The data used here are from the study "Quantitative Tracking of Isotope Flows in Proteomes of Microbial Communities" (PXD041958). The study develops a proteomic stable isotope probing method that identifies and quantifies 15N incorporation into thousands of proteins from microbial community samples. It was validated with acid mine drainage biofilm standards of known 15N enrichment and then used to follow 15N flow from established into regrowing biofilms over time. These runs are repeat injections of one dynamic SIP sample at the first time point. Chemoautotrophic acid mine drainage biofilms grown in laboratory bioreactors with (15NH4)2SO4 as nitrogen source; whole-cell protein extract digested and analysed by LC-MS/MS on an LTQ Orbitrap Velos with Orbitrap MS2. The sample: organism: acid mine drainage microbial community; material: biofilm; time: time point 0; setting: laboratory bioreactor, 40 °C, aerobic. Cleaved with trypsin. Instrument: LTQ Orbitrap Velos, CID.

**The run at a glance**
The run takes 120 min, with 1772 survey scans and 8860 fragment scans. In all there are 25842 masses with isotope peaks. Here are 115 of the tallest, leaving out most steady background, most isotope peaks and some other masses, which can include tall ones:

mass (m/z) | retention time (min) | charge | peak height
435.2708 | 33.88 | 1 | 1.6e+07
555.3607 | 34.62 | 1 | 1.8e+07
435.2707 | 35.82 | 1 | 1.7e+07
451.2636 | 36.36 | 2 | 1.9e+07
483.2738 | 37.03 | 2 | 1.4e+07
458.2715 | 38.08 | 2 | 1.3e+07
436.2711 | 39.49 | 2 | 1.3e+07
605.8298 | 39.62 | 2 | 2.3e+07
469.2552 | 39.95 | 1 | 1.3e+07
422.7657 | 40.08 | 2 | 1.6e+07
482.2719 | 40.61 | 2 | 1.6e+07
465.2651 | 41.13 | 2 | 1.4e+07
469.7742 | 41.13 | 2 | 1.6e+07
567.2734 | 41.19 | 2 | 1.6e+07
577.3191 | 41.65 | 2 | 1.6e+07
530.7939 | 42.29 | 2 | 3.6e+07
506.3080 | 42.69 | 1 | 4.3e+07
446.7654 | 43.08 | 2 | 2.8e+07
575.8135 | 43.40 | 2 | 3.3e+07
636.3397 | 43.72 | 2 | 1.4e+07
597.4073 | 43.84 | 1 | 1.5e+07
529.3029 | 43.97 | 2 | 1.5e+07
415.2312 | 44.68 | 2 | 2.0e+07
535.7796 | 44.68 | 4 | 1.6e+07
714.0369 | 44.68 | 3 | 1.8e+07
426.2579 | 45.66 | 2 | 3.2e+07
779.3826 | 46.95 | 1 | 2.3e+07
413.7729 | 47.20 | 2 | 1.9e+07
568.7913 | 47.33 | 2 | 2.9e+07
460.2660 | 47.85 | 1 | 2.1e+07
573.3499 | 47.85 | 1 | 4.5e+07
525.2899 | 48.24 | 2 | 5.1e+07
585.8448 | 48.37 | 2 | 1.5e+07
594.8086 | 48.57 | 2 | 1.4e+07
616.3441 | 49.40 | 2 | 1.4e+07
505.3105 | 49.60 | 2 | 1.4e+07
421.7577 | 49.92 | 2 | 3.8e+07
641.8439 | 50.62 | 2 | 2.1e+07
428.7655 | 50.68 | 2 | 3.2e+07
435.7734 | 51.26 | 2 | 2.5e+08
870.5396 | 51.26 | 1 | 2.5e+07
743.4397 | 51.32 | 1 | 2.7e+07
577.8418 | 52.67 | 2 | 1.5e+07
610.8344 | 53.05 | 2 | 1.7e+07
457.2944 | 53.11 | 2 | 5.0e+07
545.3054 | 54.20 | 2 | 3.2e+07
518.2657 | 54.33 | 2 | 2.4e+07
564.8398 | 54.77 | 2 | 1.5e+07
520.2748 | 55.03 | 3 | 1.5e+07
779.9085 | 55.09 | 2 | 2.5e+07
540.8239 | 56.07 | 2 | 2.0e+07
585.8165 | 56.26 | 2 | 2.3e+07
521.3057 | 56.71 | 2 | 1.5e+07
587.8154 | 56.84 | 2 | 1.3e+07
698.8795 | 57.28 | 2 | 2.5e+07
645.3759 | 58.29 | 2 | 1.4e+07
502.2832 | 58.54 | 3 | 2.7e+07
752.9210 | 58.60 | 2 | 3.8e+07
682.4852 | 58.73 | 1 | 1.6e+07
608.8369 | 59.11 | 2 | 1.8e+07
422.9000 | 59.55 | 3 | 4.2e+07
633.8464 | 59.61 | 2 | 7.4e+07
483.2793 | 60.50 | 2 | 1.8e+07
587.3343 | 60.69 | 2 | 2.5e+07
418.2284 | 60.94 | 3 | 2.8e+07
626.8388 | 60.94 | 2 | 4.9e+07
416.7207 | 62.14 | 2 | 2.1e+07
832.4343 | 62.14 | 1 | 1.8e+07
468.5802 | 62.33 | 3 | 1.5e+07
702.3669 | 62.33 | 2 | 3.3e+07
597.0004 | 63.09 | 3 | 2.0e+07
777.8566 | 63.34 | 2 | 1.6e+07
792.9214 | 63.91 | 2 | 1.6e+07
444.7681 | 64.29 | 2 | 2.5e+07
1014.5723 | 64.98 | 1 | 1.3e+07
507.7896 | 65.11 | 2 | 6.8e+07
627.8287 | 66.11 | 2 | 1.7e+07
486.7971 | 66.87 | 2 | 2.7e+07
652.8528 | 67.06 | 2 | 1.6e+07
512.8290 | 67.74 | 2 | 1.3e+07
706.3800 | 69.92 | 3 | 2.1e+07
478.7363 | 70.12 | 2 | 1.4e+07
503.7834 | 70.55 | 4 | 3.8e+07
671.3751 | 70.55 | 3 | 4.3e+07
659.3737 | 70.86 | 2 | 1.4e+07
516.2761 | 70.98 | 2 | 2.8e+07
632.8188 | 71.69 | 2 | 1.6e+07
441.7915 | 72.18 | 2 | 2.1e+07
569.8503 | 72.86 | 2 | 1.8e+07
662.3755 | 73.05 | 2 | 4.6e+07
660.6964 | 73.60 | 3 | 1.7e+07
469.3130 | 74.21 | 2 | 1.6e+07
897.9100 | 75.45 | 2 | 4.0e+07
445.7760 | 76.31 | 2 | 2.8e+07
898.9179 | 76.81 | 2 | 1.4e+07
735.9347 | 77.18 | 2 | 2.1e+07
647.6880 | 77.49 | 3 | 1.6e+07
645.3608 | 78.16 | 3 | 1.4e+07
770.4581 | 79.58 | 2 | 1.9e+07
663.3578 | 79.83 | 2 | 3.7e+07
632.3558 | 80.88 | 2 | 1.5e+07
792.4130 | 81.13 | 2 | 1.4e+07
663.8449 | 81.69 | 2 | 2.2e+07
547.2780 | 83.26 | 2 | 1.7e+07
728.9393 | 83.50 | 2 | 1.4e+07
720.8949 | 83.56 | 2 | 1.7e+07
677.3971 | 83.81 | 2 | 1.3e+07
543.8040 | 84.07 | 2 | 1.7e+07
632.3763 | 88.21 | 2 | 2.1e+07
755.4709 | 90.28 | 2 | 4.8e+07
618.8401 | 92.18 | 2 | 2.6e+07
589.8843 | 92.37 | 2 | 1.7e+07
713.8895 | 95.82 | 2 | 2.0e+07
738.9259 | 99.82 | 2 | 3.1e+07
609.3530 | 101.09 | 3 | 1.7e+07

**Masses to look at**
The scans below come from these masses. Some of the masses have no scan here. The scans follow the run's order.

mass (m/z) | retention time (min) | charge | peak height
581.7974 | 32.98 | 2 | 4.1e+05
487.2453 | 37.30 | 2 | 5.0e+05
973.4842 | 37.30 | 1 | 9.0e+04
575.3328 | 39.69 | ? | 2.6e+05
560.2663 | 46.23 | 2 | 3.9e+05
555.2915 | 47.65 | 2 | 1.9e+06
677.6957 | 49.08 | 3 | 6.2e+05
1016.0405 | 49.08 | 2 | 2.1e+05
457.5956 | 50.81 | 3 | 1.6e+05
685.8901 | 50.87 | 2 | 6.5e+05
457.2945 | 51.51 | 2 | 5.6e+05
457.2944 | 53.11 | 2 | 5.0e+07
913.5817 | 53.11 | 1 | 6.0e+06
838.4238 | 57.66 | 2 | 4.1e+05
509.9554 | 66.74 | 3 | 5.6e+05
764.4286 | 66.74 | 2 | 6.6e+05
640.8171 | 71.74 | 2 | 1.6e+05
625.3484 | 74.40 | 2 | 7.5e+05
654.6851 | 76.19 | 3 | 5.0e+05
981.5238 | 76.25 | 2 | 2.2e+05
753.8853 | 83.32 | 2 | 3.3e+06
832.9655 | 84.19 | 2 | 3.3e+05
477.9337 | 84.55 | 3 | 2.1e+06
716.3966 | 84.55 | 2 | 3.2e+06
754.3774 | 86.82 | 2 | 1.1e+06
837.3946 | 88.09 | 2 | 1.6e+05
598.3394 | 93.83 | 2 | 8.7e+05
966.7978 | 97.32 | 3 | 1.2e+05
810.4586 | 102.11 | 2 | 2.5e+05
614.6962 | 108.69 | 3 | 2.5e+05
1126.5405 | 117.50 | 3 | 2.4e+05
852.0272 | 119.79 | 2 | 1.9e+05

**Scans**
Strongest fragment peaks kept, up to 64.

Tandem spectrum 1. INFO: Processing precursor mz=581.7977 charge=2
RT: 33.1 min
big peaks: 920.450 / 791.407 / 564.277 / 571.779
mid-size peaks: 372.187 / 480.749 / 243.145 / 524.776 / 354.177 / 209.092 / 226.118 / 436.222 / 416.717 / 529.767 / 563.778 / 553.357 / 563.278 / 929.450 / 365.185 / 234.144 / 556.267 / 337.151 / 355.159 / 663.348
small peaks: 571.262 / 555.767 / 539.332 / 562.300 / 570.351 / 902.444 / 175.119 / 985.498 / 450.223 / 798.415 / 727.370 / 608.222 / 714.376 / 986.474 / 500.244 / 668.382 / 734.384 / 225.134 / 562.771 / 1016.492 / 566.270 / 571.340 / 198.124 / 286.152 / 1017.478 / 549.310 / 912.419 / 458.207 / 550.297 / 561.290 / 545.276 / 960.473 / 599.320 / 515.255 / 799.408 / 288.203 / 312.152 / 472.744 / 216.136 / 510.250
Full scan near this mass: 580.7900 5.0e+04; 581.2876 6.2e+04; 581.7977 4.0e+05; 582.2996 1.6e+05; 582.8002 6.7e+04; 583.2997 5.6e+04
Match: NKEGANIAMSK
Conf.: high
Lower-ranked matches: none found
Fragment assignments:
m/z 234.144: y_2
m/z 365.185: y_3
m/z 436.222: y_4
m/z 549.310: y_5
m/z 663.348: y_6
m/z 734.384: y_7
m/z 791.407: y_8
m/z 920.450: y_9
m/z 524.776: y_10^2
m/z 243.145: b_2
m/z 372.187: b_3
m/z 500.244: b_5
m/z 727.370: b_7
m/z 798.415: b_8
m/z 929.450: b_9
m/z 216.136: y_2-H2O
m/z 902.444: y_9-H2O
m/z 225.134: b_2-H2O
m/z 226.118: b_2-NH3
m/z 354.177: b_3-H2O
m/z 355.159: b_3-NH3
m/z 912.419: b_9-NH3

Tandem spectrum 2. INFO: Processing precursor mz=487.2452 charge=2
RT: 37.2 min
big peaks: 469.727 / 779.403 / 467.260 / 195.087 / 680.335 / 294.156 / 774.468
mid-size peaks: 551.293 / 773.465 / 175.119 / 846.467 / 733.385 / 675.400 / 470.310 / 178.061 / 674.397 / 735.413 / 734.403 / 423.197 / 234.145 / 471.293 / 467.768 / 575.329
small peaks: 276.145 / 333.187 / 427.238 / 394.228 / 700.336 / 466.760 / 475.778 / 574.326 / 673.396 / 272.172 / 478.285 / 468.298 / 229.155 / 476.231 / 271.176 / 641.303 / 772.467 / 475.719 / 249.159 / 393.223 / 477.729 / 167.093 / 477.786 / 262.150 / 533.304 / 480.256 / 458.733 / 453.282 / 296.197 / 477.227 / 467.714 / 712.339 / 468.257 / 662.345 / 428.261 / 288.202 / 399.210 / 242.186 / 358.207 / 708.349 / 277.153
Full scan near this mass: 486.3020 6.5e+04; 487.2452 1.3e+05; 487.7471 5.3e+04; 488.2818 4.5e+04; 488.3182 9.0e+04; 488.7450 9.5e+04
Match: GHVEAFASR
Conf.: high
Lower-ranked matches: none found
Fragment assignments:
m/z 175.119: y_1
m/z 262.150: y_2
m/z 333.187: y_3
m/z 480.256: y_4
m/z 551.293: y_5
m/z 680.335: y_6
m/z 779.403: y_7
m/z 458.733: y_8^2
m/z 195.087: b_2
m/z 294.156: b_3
m/z 423.197: b_4
m/z 641.303: b_6
m/z 712.339: b_7
m/z 276.145: b_3-H2O
m/z 167.093: a_2

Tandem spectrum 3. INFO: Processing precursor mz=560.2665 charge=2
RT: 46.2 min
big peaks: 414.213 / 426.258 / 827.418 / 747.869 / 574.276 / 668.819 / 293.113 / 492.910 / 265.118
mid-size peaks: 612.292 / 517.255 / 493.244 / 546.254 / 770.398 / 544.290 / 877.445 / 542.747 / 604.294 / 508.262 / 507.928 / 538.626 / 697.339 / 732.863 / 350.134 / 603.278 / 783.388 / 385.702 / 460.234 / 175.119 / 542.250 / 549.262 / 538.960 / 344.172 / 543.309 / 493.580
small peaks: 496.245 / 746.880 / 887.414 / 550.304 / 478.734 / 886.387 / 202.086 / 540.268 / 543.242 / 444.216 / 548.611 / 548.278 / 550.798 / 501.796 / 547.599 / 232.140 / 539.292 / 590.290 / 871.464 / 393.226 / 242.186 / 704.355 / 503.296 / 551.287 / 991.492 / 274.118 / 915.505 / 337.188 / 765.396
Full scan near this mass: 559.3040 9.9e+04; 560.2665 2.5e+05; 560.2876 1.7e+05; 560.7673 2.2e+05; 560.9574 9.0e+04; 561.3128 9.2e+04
Match: YEGPVGGPGMR
Conf.: high
Lower-ranked matches: none found
Fragment assignments:
m/z 175.119: y_1
m/z 460.234: y_4
m/z 517.255: y_5
m/z 574.276: y_6
m/z 770.398: y_8
m/z 385.702: y_8^2
m/z 827.418: y_9
m/z 414.213: y_9^2
m/z 478.734: y_10^2
m/z 293.113: b_2
m/z 350.134: b_3
m/z 546.254: b_5
m/z 603.278: b_6
m/z 265.118: a_2

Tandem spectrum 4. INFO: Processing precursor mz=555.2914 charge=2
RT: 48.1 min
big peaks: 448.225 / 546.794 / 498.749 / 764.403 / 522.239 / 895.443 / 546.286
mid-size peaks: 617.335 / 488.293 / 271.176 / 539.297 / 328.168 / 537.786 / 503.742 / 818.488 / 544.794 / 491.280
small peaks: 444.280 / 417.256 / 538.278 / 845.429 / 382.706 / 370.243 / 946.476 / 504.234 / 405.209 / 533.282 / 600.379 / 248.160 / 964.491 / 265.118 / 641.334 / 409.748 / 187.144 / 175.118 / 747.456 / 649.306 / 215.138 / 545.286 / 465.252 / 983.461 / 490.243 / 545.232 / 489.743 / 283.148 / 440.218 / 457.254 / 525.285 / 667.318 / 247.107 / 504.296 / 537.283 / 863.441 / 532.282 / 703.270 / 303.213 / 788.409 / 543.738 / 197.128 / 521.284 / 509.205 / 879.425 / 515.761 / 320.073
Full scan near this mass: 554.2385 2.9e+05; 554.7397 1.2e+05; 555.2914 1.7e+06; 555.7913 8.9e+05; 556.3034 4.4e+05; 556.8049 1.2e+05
Match: ITMFEANKR
Conf.: high
Lower-ranked matches: none found
Fragment assignments:
m/z 175.118: y_1
m/z 303.213: y_2
m/z 417.256: y_3
m/z 488.293: y_4
m/z 617.335: y_5
m/z 764.403: y_6
m/z 382.706: y_6^2
m/z 895.443: y_7
m/z 448.225: y_7^2
m/z 498.749: y_8^2
m/z 215.138: b_2
m/z 489.743: y_8-H2O^2
m/z 197.128: b_2-H2O
m/z 328.168: b_3-H2O
m/z 187.144: a_2
m/z 546.286: p-H2O^2
m/z 509.205: internal TMFE
m/z 490.243: y_8-H2O^2 isotope

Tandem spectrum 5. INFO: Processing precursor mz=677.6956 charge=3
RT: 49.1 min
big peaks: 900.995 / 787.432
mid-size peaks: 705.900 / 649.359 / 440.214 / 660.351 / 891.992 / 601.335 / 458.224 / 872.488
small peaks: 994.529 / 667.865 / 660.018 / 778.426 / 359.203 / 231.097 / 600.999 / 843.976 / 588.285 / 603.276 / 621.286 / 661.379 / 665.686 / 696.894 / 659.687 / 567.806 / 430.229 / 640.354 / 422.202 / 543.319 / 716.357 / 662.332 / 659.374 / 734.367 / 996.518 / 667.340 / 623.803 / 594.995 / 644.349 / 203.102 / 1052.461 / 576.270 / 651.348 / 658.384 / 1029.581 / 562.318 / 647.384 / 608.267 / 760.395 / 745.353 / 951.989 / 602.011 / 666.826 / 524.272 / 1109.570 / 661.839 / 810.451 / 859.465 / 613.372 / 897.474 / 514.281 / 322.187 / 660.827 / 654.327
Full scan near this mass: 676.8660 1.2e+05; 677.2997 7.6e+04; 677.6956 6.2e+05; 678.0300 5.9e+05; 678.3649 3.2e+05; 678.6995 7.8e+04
Match: TQ[Deamidated]GGLYIPDAAKEKPQ[Deamidated]KGK
Conf.: fairly high
Lower-ranked matches: none found
Fragment assignments:
m/z 543.319: y_10^2
m/z 649.359: y_12^2
m/z 705.900: y_13^2
m/z 787.432: y_14^2
m/z 843.976: y_15^2
m/z 872.488: y_16^2
m/z 900.995: y_17^2
m/z 600.999: y_17^3
m/z 231.097: b_2
m/z 458.224: b_5
m/z 621.286: b_6
m/z 734.367: b_7
m/z 640.354: y_12-H2O^2
m/z 696.894: y_13-H2O^2
m/z 778.426: y_14-H2O^2
m/z 891.992: y_17-H2O^2
m/z 440.214: b_5-H2O
m/z 603.276: b_6-H2O
m/z 716.357: b_7-H2O
m/z 203.102: a_2
m/z 430.229: a_5
m/z 601.335: y_17^3 isotope

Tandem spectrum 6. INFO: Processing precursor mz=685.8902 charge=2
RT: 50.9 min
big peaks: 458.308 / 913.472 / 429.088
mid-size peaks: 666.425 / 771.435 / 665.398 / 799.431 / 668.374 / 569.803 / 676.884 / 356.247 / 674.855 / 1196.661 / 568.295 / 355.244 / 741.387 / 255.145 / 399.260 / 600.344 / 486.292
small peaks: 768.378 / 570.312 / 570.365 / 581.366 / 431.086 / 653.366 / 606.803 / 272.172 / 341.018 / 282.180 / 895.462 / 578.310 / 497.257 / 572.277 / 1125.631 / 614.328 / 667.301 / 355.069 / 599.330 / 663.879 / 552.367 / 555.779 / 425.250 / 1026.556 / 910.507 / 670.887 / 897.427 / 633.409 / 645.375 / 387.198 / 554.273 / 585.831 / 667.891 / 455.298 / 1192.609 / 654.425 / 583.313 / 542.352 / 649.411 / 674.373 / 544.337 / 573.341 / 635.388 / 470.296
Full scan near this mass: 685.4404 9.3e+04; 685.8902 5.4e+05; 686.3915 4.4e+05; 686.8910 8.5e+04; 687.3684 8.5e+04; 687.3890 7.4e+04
Match: LSGSVRPTDIVAR
Conf.: high
Lower-ranked matches: none found
Fragment assignments:
m/z 458.308: y_4
m/z 771.435: y_7
m/z 585.831: y_11^2
m/z 600.344: b_6
m/z 913.472: b_9
m/z 1026.556: b_10
m/z 1125.631: b_11
m/z 1196.661: b_12
m/z 910.507: y_8-NH3
m/z 583.313: b_6-NH3
m/z 895.462: b_9-H2O
m/z 676.884: p-H2O^2

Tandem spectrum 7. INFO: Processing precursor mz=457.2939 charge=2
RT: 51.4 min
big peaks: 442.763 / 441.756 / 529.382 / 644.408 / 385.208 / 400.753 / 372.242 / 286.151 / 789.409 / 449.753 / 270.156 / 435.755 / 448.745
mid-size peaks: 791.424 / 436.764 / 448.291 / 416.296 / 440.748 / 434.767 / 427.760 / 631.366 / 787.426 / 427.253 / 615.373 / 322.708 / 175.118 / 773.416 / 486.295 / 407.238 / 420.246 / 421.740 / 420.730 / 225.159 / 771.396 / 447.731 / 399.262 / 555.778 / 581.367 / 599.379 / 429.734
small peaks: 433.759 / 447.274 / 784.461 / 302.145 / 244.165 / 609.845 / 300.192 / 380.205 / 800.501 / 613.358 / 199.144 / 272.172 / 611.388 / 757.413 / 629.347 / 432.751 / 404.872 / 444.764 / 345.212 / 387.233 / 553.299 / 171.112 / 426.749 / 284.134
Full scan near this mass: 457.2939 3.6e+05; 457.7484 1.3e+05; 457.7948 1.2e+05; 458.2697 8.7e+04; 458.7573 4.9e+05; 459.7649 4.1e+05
Match: IGVN[Deamidated]IIKR
Conf.: high
Lower-ranked matches: none found
Fragment assignments:
m/z 175.118: y_1
m/z 416.296: y_3
m/z 529.382: y_4
m/z 644.408: y_5
m/z 322.708: y_5^2
m/z 372.242: y_6^2
m/z 800.501: y_7
m/z 400.753: y_7^2
m/z 171.112: b_2
m/z 385.208: b_4
m/z 448.291: p-H2O^2

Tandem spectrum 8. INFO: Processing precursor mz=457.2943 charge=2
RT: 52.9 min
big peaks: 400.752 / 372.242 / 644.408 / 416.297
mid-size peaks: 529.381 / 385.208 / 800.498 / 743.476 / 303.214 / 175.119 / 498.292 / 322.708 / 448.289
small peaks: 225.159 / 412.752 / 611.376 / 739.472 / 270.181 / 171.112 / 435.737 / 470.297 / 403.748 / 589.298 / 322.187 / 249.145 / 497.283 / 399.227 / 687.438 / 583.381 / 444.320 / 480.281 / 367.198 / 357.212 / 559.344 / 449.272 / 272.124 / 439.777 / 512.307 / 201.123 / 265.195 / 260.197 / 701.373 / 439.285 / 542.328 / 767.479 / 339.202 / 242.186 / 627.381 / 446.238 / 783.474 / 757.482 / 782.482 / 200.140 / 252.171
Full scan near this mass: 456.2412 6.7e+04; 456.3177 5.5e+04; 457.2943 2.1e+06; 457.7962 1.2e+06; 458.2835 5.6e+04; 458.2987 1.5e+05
The same precursor as scan 7, but 2 min later. The peaks in common include scan 7's y_1, y_3, y_4, y_5, y_5^2, y_6^2, y_7 and y_7^2.
Match: IGVN[Deamidated]IIKR
Conf.: high
Lower-ranked matches: none found
Fragment assignments:
m/z 175.119: y_1
m/z 303.214: y_2
m/z 416.297: y_3
m/z 529.381: y_4
m/z 265.195: y_4^2
m/z 644.408: y_5
m/z 322.708: y_5^2
m/z 743.476: y_6
m/z 372.242: y_6^2
m/z 800.498: y_7
m/z 400.752: y_7^2
m/z 171.112: b_2
m/z 270.181: b_3
m/z 385.208: b_4
m/z 498.292: b_5
m/z 611.376: b_6
m/z 739.472: b_7
m/z 627.381: y_5-NH3
m/z 783.474: y_7-NH3
m/z 252.171: b_3-H2O
m/z 367.198: b_4-H2O
m/z 480.281: b_5-H2O
m/z 242.186: a_3
m/z 357.212: a_4
m/z 470.297: a_5
m/z 583.381: a_6
m/z 448.289: p-H2O^2
m/z 272.124: internal GVN[Deamidated]

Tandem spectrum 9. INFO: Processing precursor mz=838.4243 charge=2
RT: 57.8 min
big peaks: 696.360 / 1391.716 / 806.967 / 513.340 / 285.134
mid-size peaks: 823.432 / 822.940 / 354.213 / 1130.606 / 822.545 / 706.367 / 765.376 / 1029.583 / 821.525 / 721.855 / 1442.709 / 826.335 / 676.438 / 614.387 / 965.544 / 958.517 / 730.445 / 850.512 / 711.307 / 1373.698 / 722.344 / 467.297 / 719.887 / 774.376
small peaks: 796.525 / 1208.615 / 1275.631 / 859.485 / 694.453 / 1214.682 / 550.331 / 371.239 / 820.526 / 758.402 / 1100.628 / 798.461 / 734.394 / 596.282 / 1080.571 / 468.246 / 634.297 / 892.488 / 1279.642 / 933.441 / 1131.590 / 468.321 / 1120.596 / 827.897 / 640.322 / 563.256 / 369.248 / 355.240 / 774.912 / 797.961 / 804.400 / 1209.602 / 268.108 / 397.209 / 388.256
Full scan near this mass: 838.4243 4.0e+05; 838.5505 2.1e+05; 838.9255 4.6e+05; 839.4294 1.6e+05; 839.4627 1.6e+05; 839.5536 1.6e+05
Match: no reliable match

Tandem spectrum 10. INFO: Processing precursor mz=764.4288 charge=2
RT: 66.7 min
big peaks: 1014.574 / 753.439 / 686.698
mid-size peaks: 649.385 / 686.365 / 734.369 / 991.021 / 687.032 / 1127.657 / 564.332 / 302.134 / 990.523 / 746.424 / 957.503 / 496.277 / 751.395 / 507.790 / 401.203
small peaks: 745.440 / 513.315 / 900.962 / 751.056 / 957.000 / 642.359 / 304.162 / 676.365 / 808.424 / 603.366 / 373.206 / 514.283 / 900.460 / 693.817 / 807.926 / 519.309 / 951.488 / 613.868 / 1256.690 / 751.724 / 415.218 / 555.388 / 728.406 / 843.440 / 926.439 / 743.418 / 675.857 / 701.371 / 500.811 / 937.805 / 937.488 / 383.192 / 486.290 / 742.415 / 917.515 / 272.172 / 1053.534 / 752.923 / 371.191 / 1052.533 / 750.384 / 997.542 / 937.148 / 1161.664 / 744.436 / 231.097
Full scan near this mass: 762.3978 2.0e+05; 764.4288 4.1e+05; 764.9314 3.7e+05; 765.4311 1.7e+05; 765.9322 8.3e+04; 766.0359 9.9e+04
Match: TEAVLPFKEQIPR
Conf.: high
Lower-ranked matches: none found
Fragment assignments:
m/z 272.172: y_2
m/z 513.315: y_4
m/z 642.359: y_5
m/z 917.515: y_7
m/z 1014.574: y_8
m/z 507.790: y_8^2
m/z 1127.657: y_9
m/z 564.332: y_9^2
m/z 613.868: y_10^2
m/z 649.385: y_11^2
m/z 231.097: b_2
m/z 302.134: b_3
m/z 401.203: b_4
m/z 514.283: b_5
m/z 1256.690: b_11
m/z 383.192: b_4-H2O
m/z 496.277: b_5-H2O
m/z 997.542: b_9-H2O
m/z 373.206: a_4
m/z 486.290: a_5
m/z 371.191: internal EQI

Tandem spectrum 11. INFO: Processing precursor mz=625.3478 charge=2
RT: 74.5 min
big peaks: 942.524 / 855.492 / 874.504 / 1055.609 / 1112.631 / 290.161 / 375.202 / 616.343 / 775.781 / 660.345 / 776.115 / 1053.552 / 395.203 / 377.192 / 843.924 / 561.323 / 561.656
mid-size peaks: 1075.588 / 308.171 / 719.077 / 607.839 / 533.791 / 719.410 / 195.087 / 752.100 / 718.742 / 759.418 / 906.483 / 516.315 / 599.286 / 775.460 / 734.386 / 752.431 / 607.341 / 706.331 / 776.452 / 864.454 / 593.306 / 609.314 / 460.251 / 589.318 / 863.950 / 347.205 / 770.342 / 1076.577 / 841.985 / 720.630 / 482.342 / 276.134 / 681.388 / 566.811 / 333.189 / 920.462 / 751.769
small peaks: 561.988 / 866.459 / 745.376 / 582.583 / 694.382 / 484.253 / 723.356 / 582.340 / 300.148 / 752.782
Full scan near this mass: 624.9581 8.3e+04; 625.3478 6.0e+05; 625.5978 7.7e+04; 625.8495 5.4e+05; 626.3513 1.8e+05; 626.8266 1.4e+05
Match: HGLSPLEIIDR
Conf.: high
Lower-ranked matches: none found
Fragment assignments:
m/z 516.315: y_4
m/z 855.492: y_7
m/z 942.524: y_8
m/z 1055.609: y_9
m/z 1112.631: y_10
m/z 195.087: b_2
m/z 308.171: b_3
m/z 395.203: b_4
m/z 734.386: b_7
m/z 290.161: b_3-H2O
m/z 377.192: b_4-H2O
m/z 616.343: p-H2O^2

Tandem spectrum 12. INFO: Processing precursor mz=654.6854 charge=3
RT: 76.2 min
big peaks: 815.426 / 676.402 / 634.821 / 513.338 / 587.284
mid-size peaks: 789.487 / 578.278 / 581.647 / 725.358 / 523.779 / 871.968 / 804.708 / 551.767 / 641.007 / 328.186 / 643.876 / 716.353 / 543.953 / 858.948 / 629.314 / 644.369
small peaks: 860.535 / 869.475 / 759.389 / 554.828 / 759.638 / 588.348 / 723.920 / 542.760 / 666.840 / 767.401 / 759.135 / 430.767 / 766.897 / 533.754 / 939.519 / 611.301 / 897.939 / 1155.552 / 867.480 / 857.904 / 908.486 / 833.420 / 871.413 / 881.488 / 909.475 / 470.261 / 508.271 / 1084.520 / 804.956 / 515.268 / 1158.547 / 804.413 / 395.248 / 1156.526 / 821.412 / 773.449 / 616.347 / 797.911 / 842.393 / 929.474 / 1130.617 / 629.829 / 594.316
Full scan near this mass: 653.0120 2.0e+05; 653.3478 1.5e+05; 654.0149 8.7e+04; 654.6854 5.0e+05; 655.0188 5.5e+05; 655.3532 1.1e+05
Match: EASQ[Deamidated]VIKESEALYPGIVK
Conf.: fairly high
Lower-ranked matches: none found
Fragment assignments:
m/z 513.338: y_5
m/z 676.402: y_6
m/z 789.487: y_7
m/z 395.248: y_7^2
m/z 860.535: y_8
m/z 430.767: y_8^2
m/z 723.920: y_13^2
m/z 773.449: y_14^2
m/z 881.488: y_16^2
m/z 629.314: b_6
m/z 551.767: b_10^2
m/z 587.284: b_11^2
m/z 725.358: b_13^2
m/z 858.948: b_16^2
m/z 908.486: b_17^2
m/z 594.316: y_11-H2O^2
m/z 611.301: b_6-H2O
m/z 1084.520: b_10-H2O
m/z 542.760: b_10-H2O^2
m/z 1155.552: b_11-H2O
m/z 1156.526: b_11-NH3
m/z 578.278: b_11-H2O^2
m/z 634.821: b_12-H2O^2
m/z 716.353: b_13-H2O^2

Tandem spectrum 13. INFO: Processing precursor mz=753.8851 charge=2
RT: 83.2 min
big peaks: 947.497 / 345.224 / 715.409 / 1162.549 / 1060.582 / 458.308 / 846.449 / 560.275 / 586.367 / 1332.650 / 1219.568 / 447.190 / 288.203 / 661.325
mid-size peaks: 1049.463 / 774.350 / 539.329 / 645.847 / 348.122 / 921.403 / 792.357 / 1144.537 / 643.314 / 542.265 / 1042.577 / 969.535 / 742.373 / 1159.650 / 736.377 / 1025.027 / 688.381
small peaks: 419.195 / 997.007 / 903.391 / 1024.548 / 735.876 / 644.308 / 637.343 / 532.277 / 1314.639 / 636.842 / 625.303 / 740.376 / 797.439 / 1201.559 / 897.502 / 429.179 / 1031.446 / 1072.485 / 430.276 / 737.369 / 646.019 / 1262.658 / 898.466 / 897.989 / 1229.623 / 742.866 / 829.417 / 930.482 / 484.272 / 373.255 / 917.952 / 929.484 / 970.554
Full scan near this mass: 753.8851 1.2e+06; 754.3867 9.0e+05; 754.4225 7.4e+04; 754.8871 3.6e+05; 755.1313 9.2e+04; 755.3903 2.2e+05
Match: SEMVLTMEQIGIR
Conf.: high
Lower-ranked matches: none found
Fragment assignments:
m/z 288.203: y_2
m/z 345.224: y_3
m/z 458.308: y_4
m/z 586.367: y_5
m/z 715.409: y_6
m/z 846.449: y_7
m/z 947.497: y_8
m/z 1060.582: y_9
m/z 1159.650: y_10
m/z 645.847: y_11^2
m/z 348.122: b_3
m/z 447.190: b_4
m/z 560.275: b_5
m/z 661.325: b_6
m/z 792.357: b_7
m/z 921.403: b_8
m/z 1049.463: b_9
m/z 1162.549: b_10
m/z 1219.568: b_11
m/z 1332.650: b_12
m/z 829.417: y_7-NH3
m/z 929.484: y_8-H2O
m/z 1042.577: y_9-H2O
m/z 636.842: y_11-H2O^2
m/z 429.179: b_4-H2O
m/z 542.265: b_5-H2O
m/z 643.314: b_6-H2O
m/z 774.350: b_7-H2O
m/z 903.391: b_8-H2O
m/z 1031.446: b_9-H2O
m/z 1144.537: b_10-H2O
m/z 1201.559: b_11-H2O
m/z 1314.639: b_12-H2O
m/z 419.195: a_4
m/z 532.277: a_5
m/z 637.343: y_11-H2O^2 isotope
m/z 930.482: y_8-H2O isotope

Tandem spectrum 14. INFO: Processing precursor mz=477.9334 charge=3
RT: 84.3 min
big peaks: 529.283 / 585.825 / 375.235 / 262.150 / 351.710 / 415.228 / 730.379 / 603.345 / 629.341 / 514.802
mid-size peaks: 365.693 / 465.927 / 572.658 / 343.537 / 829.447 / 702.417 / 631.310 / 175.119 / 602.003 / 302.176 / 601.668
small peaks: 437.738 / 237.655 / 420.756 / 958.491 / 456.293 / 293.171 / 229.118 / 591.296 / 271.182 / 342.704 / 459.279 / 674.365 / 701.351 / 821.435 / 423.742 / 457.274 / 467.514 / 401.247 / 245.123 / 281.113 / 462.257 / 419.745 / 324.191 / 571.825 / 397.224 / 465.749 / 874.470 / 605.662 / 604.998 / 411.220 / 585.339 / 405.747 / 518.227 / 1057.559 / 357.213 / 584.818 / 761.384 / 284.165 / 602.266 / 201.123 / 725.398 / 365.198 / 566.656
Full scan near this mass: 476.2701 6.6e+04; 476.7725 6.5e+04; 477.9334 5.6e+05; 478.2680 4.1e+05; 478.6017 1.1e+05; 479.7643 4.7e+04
Match: KMEELVVEVLSR
Conf.: high
Lower-ranked matches: none found
Fragment assignments:
m/z 175.119: y_1
m/z 262.150: y_2
m/z 375.235: y_3
m/z 237.655: y_4^2
m/z 603.345: y_5
m/z 302.176: y_5^2
m/z 702.417: y_6
m/z 351.710: y_6^2
m/z 401.247: y_7^2
m/z 518.227: b_4
m/z 631.310: b_5
m/z 730.379: b_6
m/z 365.693: b_6^2
m/z 829.447: b_7
m/z 415.228: b_7^2
m/z 958.491: b_8
m/z 1057.559: b_9
m/z 529.283: b_9^2
m/z 585.825: b_10^2
m/z 629.341: b_11^2
m/z 245.123: y_2-NH3
m/z 456.293: y_4-H2O
m/z 457.274: y_4-NH3
m/z 585.339: y_5-H2O
m/z 293.171: y_5-H2O^2
m/z 342.704: y_6-H2O^2
m/z 201.123: internal LS
m/z 229.118: internal VE

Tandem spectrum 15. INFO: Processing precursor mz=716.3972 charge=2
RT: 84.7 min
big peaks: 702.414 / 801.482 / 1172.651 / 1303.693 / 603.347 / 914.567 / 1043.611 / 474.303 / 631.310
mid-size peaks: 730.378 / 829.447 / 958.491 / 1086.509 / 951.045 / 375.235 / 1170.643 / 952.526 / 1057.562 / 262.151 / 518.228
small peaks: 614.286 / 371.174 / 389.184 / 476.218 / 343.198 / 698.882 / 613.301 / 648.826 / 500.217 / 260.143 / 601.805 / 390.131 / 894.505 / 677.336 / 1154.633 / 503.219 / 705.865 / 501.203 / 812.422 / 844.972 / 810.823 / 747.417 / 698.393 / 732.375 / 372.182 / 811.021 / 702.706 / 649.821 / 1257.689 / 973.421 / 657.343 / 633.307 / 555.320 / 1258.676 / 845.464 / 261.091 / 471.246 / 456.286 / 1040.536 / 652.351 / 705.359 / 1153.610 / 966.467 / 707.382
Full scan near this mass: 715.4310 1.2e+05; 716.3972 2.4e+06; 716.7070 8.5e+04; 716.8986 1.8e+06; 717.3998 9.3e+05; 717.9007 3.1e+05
The same neutral mass as scan 14, at another charge and at about the same time. The peaks in common include scan 14's b_6, b_7, b_8, b_9, y_2, y_3, y_5 and y_6.
Match: KMEELVVEVLSR
Conf.: high
Lower-ranked matches: none found
Fragment assignments:
m/z 262.151: y_2
m/z 375.235: y_3
m/z 474.303: y_4
m/z 603.347: y_5
m/z 702.414: y_6
m/z 801.482: y_7
m/z 914.567: y_8
m/z 1043.611: y_9
m/z 1172.651: y_10
m/z 1303.693: y_11
m/z 652.351: y_11^2
m/z 260.143: b_2
m/z 389.184: b_3
m/z 518.228: b_4
m/z 631.310: b_5
m/z 730.378: b_6
m/z 829.447: b_7
m/z 958.491: b_8
m/z 1057.562: b_9
m/z 1170.643: b_10
m/z 343.198: y_6-NH3^2
m/z 1154.633: y_10-H2O
m/z 371.174: b_3-H2O
m/z 500.217: b_4-H2O
m/z 501.203: b_4-NH3
m/z 613.301: b_5-H2O
m/z 614.286: b_5-NH3
m/z 812.422: b_7-NH3
m/z 1040.536: b_9-NH3
m/z 1153.610: b_10-NH3
m/z 261.091: internal ME
m/z 390.131: internal MEE
m/z 471.246: internal EELV
m/z 503.219: internal MEEL

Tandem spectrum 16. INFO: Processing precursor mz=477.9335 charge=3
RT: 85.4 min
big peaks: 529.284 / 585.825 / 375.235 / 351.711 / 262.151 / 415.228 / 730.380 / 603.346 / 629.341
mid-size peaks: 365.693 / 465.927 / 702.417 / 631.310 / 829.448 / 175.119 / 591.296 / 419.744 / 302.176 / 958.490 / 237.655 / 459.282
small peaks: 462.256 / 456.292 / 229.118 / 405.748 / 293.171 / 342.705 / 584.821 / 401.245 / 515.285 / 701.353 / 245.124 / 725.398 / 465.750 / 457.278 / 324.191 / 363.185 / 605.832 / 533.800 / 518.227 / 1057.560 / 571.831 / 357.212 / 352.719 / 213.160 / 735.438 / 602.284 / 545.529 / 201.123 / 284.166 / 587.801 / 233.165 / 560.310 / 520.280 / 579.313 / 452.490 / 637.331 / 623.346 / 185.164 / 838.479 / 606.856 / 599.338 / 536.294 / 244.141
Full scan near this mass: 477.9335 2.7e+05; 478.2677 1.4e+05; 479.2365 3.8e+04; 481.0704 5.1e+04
Same precursor as scan 14. The peaks in common include scan 14's y_2, y_3, y_4^2, y_5, y_5^2, y_6, y_6^2 and y_7^2.
Match: KMEELVVEVLSR
Conf.: high
Lower-ranked matches: none found
Fragment assignments:
m/z 175.119: y_1
m/z 262.151: y_2
m/z 375.235: y_3
m/z 237.655: y_4^2
m/z 603.346: y_5
m/z 302.176: y_5^2
m/z 702.417: y_6
m/z 351.711: y_6^2
m/z 401.245: y_7^2
m/z 518.227: b_4
m/z 631.310: b_5
m/z 730.380: b_6
m/z 365.693: b_6^2
m/z 829.448: b_7
m/z 415.228: b_7^2
m/z 958.490: b_8
m/z 1057.560: b_9
m/z 529.284: b_9^2
m/z 585.825: b_10^2
m/z 629.341: b_11^2
m/z 244.141: y_2-H2O
m/z 245.124: y_2-NH3
m/z 456.292: y_4-H2O
m/z 457.278: y_4-NH3
m/z 293.171: y_5-H2O^2
m/z 342.705: y_6-H2O^2
m/z 520.280: b_9-H2O^2
m/z 185.164: internal LV-CO
m/z 201.123: internal LS
m/z 213.160: internal LV
m/z 229.118: internal VE

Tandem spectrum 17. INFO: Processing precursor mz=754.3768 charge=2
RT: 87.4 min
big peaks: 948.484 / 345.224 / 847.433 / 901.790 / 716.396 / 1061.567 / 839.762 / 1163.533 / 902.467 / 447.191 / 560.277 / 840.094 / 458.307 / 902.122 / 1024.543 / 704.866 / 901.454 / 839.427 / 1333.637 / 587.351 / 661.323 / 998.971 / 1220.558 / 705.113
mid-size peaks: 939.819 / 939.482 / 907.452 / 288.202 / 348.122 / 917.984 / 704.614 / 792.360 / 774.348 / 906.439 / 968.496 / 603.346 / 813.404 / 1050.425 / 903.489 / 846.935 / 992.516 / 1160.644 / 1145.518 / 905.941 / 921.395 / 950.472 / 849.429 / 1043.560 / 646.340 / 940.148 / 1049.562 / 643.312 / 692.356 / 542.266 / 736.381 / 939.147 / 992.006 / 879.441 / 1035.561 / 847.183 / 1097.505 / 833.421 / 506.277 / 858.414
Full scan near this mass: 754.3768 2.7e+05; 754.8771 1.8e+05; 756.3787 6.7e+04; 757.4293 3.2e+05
Against scan 13, the neutral mass is about 0.98 Da heavier. Shared peaks include scan 13's b_4, b_5, b_6, b_7, b_8, y_2, y_3 and y_4. Moved by the same mass: scan 13's b_10 to 1163.533, b_11 to 1220.558, b_12 to 1333.637, y_5 to 587.351, y_6 to 716.396.
Match: SEMVLTMEQ[Deamidated]IGIR
Conf.: high
Lower-ranked matches: none found
Fragment assignments:
m/z 288.202: y_2
m/z 345.224: y_3
m/z 458.307: y_4
m/z 587.351: y_5
m/z 716.396: y_6
m/z 847.433: y_7
m/z 948.484: y_8
m/z 1061.567: y_9
m/z 1160.644: y_10
m/z 646.340: y_11^2
m/z 348.122: b_3
m/z 447.191: b_4
m/z 560.277: b_5
m/z 661.323: b_6
m/z 792.360: b_7
m/z 921.395: b_8
m/z 1163.533: b_10
m/z 1220.558: b_11
m/z 1333.637: b_12
m/z 1043.560: y_9-H2O
m/z 542.266: b_5-H2O
m/z 643.312: b_6-H2O
m/z 774.348: b_7-H2O
m/z 1145.518: b_10-H2O

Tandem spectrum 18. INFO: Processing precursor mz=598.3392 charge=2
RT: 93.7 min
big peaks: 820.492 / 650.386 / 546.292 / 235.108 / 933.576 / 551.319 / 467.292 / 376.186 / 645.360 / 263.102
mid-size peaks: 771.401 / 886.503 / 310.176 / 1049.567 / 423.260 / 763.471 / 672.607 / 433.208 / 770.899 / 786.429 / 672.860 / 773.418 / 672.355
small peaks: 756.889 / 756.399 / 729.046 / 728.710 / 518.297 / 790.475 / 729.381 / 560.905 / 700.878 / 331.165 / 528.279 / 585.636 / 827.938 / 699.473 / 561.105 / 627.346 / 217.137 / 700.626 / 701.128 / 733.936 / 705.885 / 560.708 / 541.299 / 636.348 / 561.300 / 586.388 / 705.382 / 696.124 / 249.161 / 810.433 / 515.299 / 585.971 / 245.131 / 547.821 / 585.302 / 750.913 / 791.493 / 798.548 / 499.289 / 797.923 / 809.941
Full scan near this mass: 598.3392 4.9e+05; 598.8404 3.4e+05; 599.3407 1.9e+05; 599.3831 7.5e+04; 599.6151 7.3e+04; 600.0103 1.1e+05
Match: DFLGIVQIYK
Conf.: high
Lower-ranked matches: none found
Fragment assignments:
m/z 310.176: y_2
m/z 423.260: y_3
m/z 551.319: y_4
m/z 650.386: y_5
m/z 763.471: y_6
m/z 820.492: y_7
m/z 933.576: y_8
m/z 467.292: y_8^2
m/z 263.102: b_2
m/z 376.186: b_3
m/z 433.208: b_4
m/z 546.292: b_5
m/z 645.360: b_6
m/z 773.418: b_7
m/z 886.503: b_8
m/z 1049.567: b_9
m/z 528.279: b_5-H2O
m/z 627.346: b_6-H2O
m/z 756.399: b_7-NH3
m/z 235.108: a_2
m/z 518.297: a_5

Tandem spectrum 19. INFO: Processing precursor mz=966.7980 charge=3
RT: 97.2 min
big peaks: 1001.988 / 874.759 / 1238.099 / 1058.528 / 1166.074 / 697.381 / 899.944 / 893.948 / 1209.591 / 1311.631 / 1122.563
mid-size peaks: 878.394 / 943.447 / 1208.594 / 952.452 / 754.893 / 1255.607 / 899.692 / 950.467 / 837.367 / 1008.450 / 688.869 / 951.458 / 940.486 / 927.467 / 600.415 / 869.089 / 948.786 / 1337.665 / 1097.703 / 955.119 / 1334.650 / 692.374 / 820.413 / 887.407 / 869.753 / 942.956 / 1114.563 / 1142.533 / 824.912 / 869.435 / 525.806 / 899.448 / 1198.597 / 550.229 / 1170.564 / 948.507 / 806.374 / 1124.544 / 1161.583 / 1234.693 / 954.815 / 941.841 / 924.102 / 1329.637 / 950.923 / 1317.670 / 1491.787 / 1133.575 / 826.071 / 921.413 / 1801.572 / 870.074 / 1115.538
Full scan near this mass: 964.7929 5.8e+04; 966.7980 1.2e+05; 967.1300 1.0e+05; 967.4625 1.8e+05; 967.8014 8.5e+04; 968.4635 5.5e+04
Match: EFFGSSQLSQ[Deamidated]FMDQTNPLAEVTHKR
Conf.: high
Lower-ranked matches: none found
Fragment assignments:
m/z 525.806: y_9^2
m/z 697.381: y_12^2
m/z 754.893: y_13^2
m/z 820.413: y_14^2
m/z 893.948: y_15^2
m/z 1001.988: y_17^2
m/z 1058.528: y_18^2
m/z 1122.563: y_19^2
m/z 1166.074: y_20^2
m/z 1209.591: y_21^2
m/z 1238.099: y_22^2
m/z 1311.631: y_23^2
m/z 874.759: y_23^3
m/z 688.869: y_12-NH3^2
m/z 550.229: b_5-H2O

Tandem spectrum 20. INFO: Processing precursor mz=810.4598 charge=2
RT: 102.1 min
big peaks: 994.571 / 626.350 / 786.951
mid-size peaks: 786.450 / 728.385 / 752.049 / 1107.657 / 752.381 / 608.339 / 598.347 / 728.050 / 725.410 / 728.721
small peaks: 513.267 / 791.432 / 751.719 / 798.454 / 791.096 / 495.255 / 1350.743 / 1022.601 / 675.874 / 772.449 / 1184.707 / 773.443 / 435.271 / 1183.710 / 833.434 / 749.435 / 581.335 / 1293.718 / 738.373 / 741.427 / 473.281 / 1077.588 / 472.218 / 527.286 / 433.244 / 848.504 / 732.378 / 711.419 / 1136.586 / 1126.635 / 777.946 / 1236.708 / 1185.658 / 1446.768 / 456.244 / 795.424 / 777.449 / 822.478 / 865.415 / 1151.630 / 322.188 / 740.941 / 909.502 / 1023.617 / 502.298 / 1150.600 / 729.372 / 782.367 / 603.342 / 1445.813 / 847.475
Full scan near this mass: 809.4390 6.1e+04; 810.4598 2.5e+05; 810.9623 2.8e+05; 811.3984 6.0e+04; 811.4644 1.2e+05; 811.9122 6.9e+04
Match: GLVGGEIPVSLYLFR
Conf.: high
Lower-ranked matches: none found
Fragment assignments:
m/z 322.188: y_2
m/z 435.271: y_3
m/z 711.419: y_5
m/z 798.454: y_6
m/z 994.571: y_8
m/z 1107.657: y_9
m/z 1236.708: y_10
m/z 1293.718: y_11
m/z 1350.743: y_12
m/z 675.874: y_12^2
m/z 725.410: y_13^2
m/z 513.267: b_6
m/z 626.350: b_7
m/z 822.478: b_9
m/z 909.502: b_10
m/z 1022.601: b_11
m/z 1185.658: b_12
m/z 1445.813: b_14
m/z 773.443: y_14-NH3^2
m/z 495.255: b_6-H2O
m/z 608.339: b_7-H2O

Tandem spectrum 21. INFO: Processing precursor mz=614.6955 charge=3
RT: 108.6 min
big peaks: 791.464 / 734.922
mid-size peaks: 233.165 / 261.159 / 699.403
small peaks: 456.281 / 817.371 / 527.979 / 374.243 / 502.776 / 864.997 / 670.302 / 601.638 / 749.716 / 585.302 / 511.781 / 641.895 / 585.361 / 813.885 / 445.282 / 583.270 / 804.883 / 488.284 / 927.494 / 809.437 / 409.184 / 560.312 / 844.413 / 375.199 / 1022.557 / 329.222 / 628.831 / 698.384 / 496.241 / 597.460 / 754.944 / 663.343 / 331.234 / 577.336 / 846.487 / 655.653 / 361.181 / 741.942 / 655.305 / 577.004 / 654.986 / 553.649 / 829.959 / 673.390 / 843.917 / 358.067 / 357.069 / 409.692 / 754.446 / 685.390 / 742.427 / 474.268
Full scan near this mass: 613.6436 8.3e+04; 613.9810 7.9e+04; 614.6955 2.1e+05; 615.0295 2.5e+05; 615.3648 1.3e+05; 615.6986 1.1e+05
Match: LFIADIPAETLRELKL
Conf.: fairly high
Lower-ranked matches: none found
Fragment assignments:
m/z 641.895: y_11^2
m/z 699.403: y_12^2
m/z 734.922: y_13^2
m/z 791.464: y_14^2
m/z 527.979: y_14^3
m/z 864.997: y_15^2
m/z 577.004: y_15^3
m/z 261.159: b_2
m/z 374.243: b_3
m/z 445.282: b_4
m/z 560.312: b_5
m/z 673.390: b_6
m/z 233.165: a_2
m/z 577.336: y_15^3 isotope

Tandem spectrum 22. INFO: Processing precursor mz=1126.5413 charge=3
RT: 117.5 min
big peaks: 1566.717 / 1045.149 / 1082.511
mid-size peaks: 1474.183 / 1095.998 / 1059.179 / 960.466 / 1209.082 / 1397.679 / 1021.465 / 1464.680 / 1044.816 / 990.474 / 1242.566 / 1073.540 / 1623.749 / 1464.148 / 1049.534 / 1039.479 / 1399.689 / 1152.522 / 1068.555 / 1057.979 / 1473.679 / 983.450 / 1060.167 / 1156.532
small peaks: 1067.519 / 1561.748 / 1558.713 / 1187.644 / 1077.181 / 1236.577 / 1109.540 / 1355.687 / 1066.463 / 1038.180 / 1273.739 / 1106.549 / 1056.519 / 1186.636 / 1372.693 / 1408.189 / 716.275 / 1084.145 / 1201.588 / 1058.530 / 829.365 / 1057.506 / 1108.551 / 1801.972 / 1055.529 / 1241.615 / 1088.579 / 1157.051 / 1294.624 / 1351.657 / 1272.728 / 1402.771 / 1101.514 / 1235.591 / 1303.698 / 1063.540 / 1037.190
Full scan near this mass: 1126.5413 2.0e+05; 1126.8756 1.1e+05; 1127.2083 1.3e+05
Match: IAPPAPETMFQDVYENSNWIIDEERGEIL with an M+1 precursor
Conf.: fairly high
Lower-ranked matches: none found
Fragment assignments:
m/z 960.466: y_8
m/z 1073.540: y_9
m/z 1186.636: y_10
m/z 1372.693: y_11
m/z 990.474: y_16^2
m/z 1464.148: y_24^2
m/z 1055.529: b_10
m/z 1397.679: b_13
m/z 1473.679: b_25^2
m/z 1566.717: b_27^2
m/z 1056.519: y_9-NH3
m/z 1355.687: y_11-NH3
m/z 1152.522: y_19-H2O^2
m/z 1623.749: y_28-NH3^2
m/z 1464.680: b_25-H2O^2
m/z 1187.644: y_10 isotope
m/z 1474.183: b_25^2 isotope

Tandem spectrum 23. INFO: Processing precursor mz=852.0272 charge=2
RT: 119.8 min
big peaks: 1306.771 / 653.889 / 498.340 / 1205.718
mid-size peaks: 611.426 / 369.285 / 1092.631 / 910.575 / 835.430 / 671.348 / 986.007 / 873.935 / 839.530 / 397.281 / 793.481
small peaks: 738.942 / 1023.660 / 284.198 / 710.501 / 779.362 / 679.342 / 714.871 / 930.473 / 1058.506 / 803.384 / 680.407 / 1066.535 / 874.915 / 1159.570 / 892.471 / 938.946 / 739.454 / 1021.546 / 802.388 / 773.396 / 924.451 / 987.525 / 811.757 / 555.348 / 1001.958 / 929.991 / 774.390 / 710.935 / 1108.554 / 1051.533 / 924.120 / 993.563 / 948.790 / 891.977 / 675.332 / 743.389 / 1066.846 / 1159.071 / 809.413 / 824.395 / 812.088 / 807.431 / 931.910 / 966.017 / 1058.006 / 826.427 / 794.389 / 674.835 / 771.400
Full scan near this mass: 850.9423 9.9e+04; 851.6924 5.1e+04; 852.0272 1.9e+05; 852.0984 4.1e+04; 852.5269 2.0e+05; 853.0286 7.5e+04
Match: LLGLPGEIAEVIPLLR
Conf.: high
Lower-ranked matches: none found
Fragment assignments:
m/z 498.340: y_4
m/z 611.426: y_5
m/z 710.501: y_6
m/z 839.530: y_7
m/z 910.575: y_8
m/z 1023.660: y_9
m/z 1306.771: y_12
m/z 653.889: y_12^2
m/z 738.942: y_14^2
m/z 284.198: b_3
m/z 397.281: b_4
m/z 680.407: b_7
m/z 793.481: b_8
m/z 993.563: b_10
m/z 1092.631: b_11
m/z 1205.718: b_12
m/z 369.285: a_4

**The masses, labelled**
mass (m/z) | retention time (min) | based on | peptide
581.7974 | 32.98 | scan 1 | NKEGANIAMSK
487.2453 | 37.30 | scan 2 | GHVEAFASR
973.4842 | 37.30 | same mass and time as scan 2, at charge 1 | GHVEAFASR
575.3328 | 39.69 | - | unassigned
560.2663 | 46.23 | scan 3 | YEGPVGGPGMR
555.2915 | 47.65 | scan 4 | ITMFEANKR
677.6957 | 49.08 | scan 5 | TQ[Deamidated]GGLYIPDAAKEKPQ[Deamidated]KGK
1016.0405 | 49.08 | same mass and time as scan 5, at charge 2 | TQ[Deamidated]GGLYIPDAAKEKPQ[Deamidated]KGK
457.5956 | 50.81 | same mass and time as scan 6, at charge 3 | LSGSVRPTDIVAR
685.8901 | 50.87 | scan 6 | LSGSVRPTDIVAR
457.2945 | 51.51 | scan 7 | IGVN[Deamidated]IIKR
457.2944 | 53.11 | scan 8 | IGVN[Deamidated]IIKR
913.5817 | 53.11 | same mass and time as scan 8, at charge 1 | IGVN[Deamidated]IIKR
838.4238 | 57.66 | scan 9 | unassigned
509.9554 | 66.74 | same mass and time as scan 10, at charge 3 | TEAVLPFKEQIPR
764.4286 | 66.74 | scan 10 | TEAVLPFKEQIPR
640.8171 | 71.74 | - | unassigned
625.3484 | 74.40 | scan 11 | HGLSPLEIIDR
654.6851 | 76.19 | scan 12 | EASQ[Deamidated]VIKESEALYPGIVK
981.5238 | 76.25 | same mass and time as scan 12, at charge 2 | EASQ[Deamidated]VIKESEALYPGIVK
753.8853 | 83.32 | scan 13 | SEMVLTMEQIGIR
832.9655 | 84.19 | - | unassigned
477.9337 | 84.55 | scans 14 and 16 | KMEELVVEVLSR
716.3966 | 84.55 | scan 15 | KMEELVVEVLSR
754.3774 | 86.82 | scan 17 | SEMVLTMEQ[Deamidated]IGIR
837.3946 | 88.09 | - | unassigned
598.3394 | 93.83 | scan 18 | DFLGIVQIYK
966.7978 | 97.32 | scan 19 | EFFGSSQLSQ[Deamidated]FMDQTNPLAEVTHKR
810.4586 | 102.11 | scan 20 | GLVGGEIPVSLYLFR
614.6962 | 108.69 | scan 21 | LFIADIPAETLRELKL
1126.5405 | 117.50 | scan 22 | IAPPAPETMFQDVYENSNWIIDEERGEIL with an M+1 precursor
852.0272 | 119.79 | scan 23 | LLGLPGEIAEVIPLLR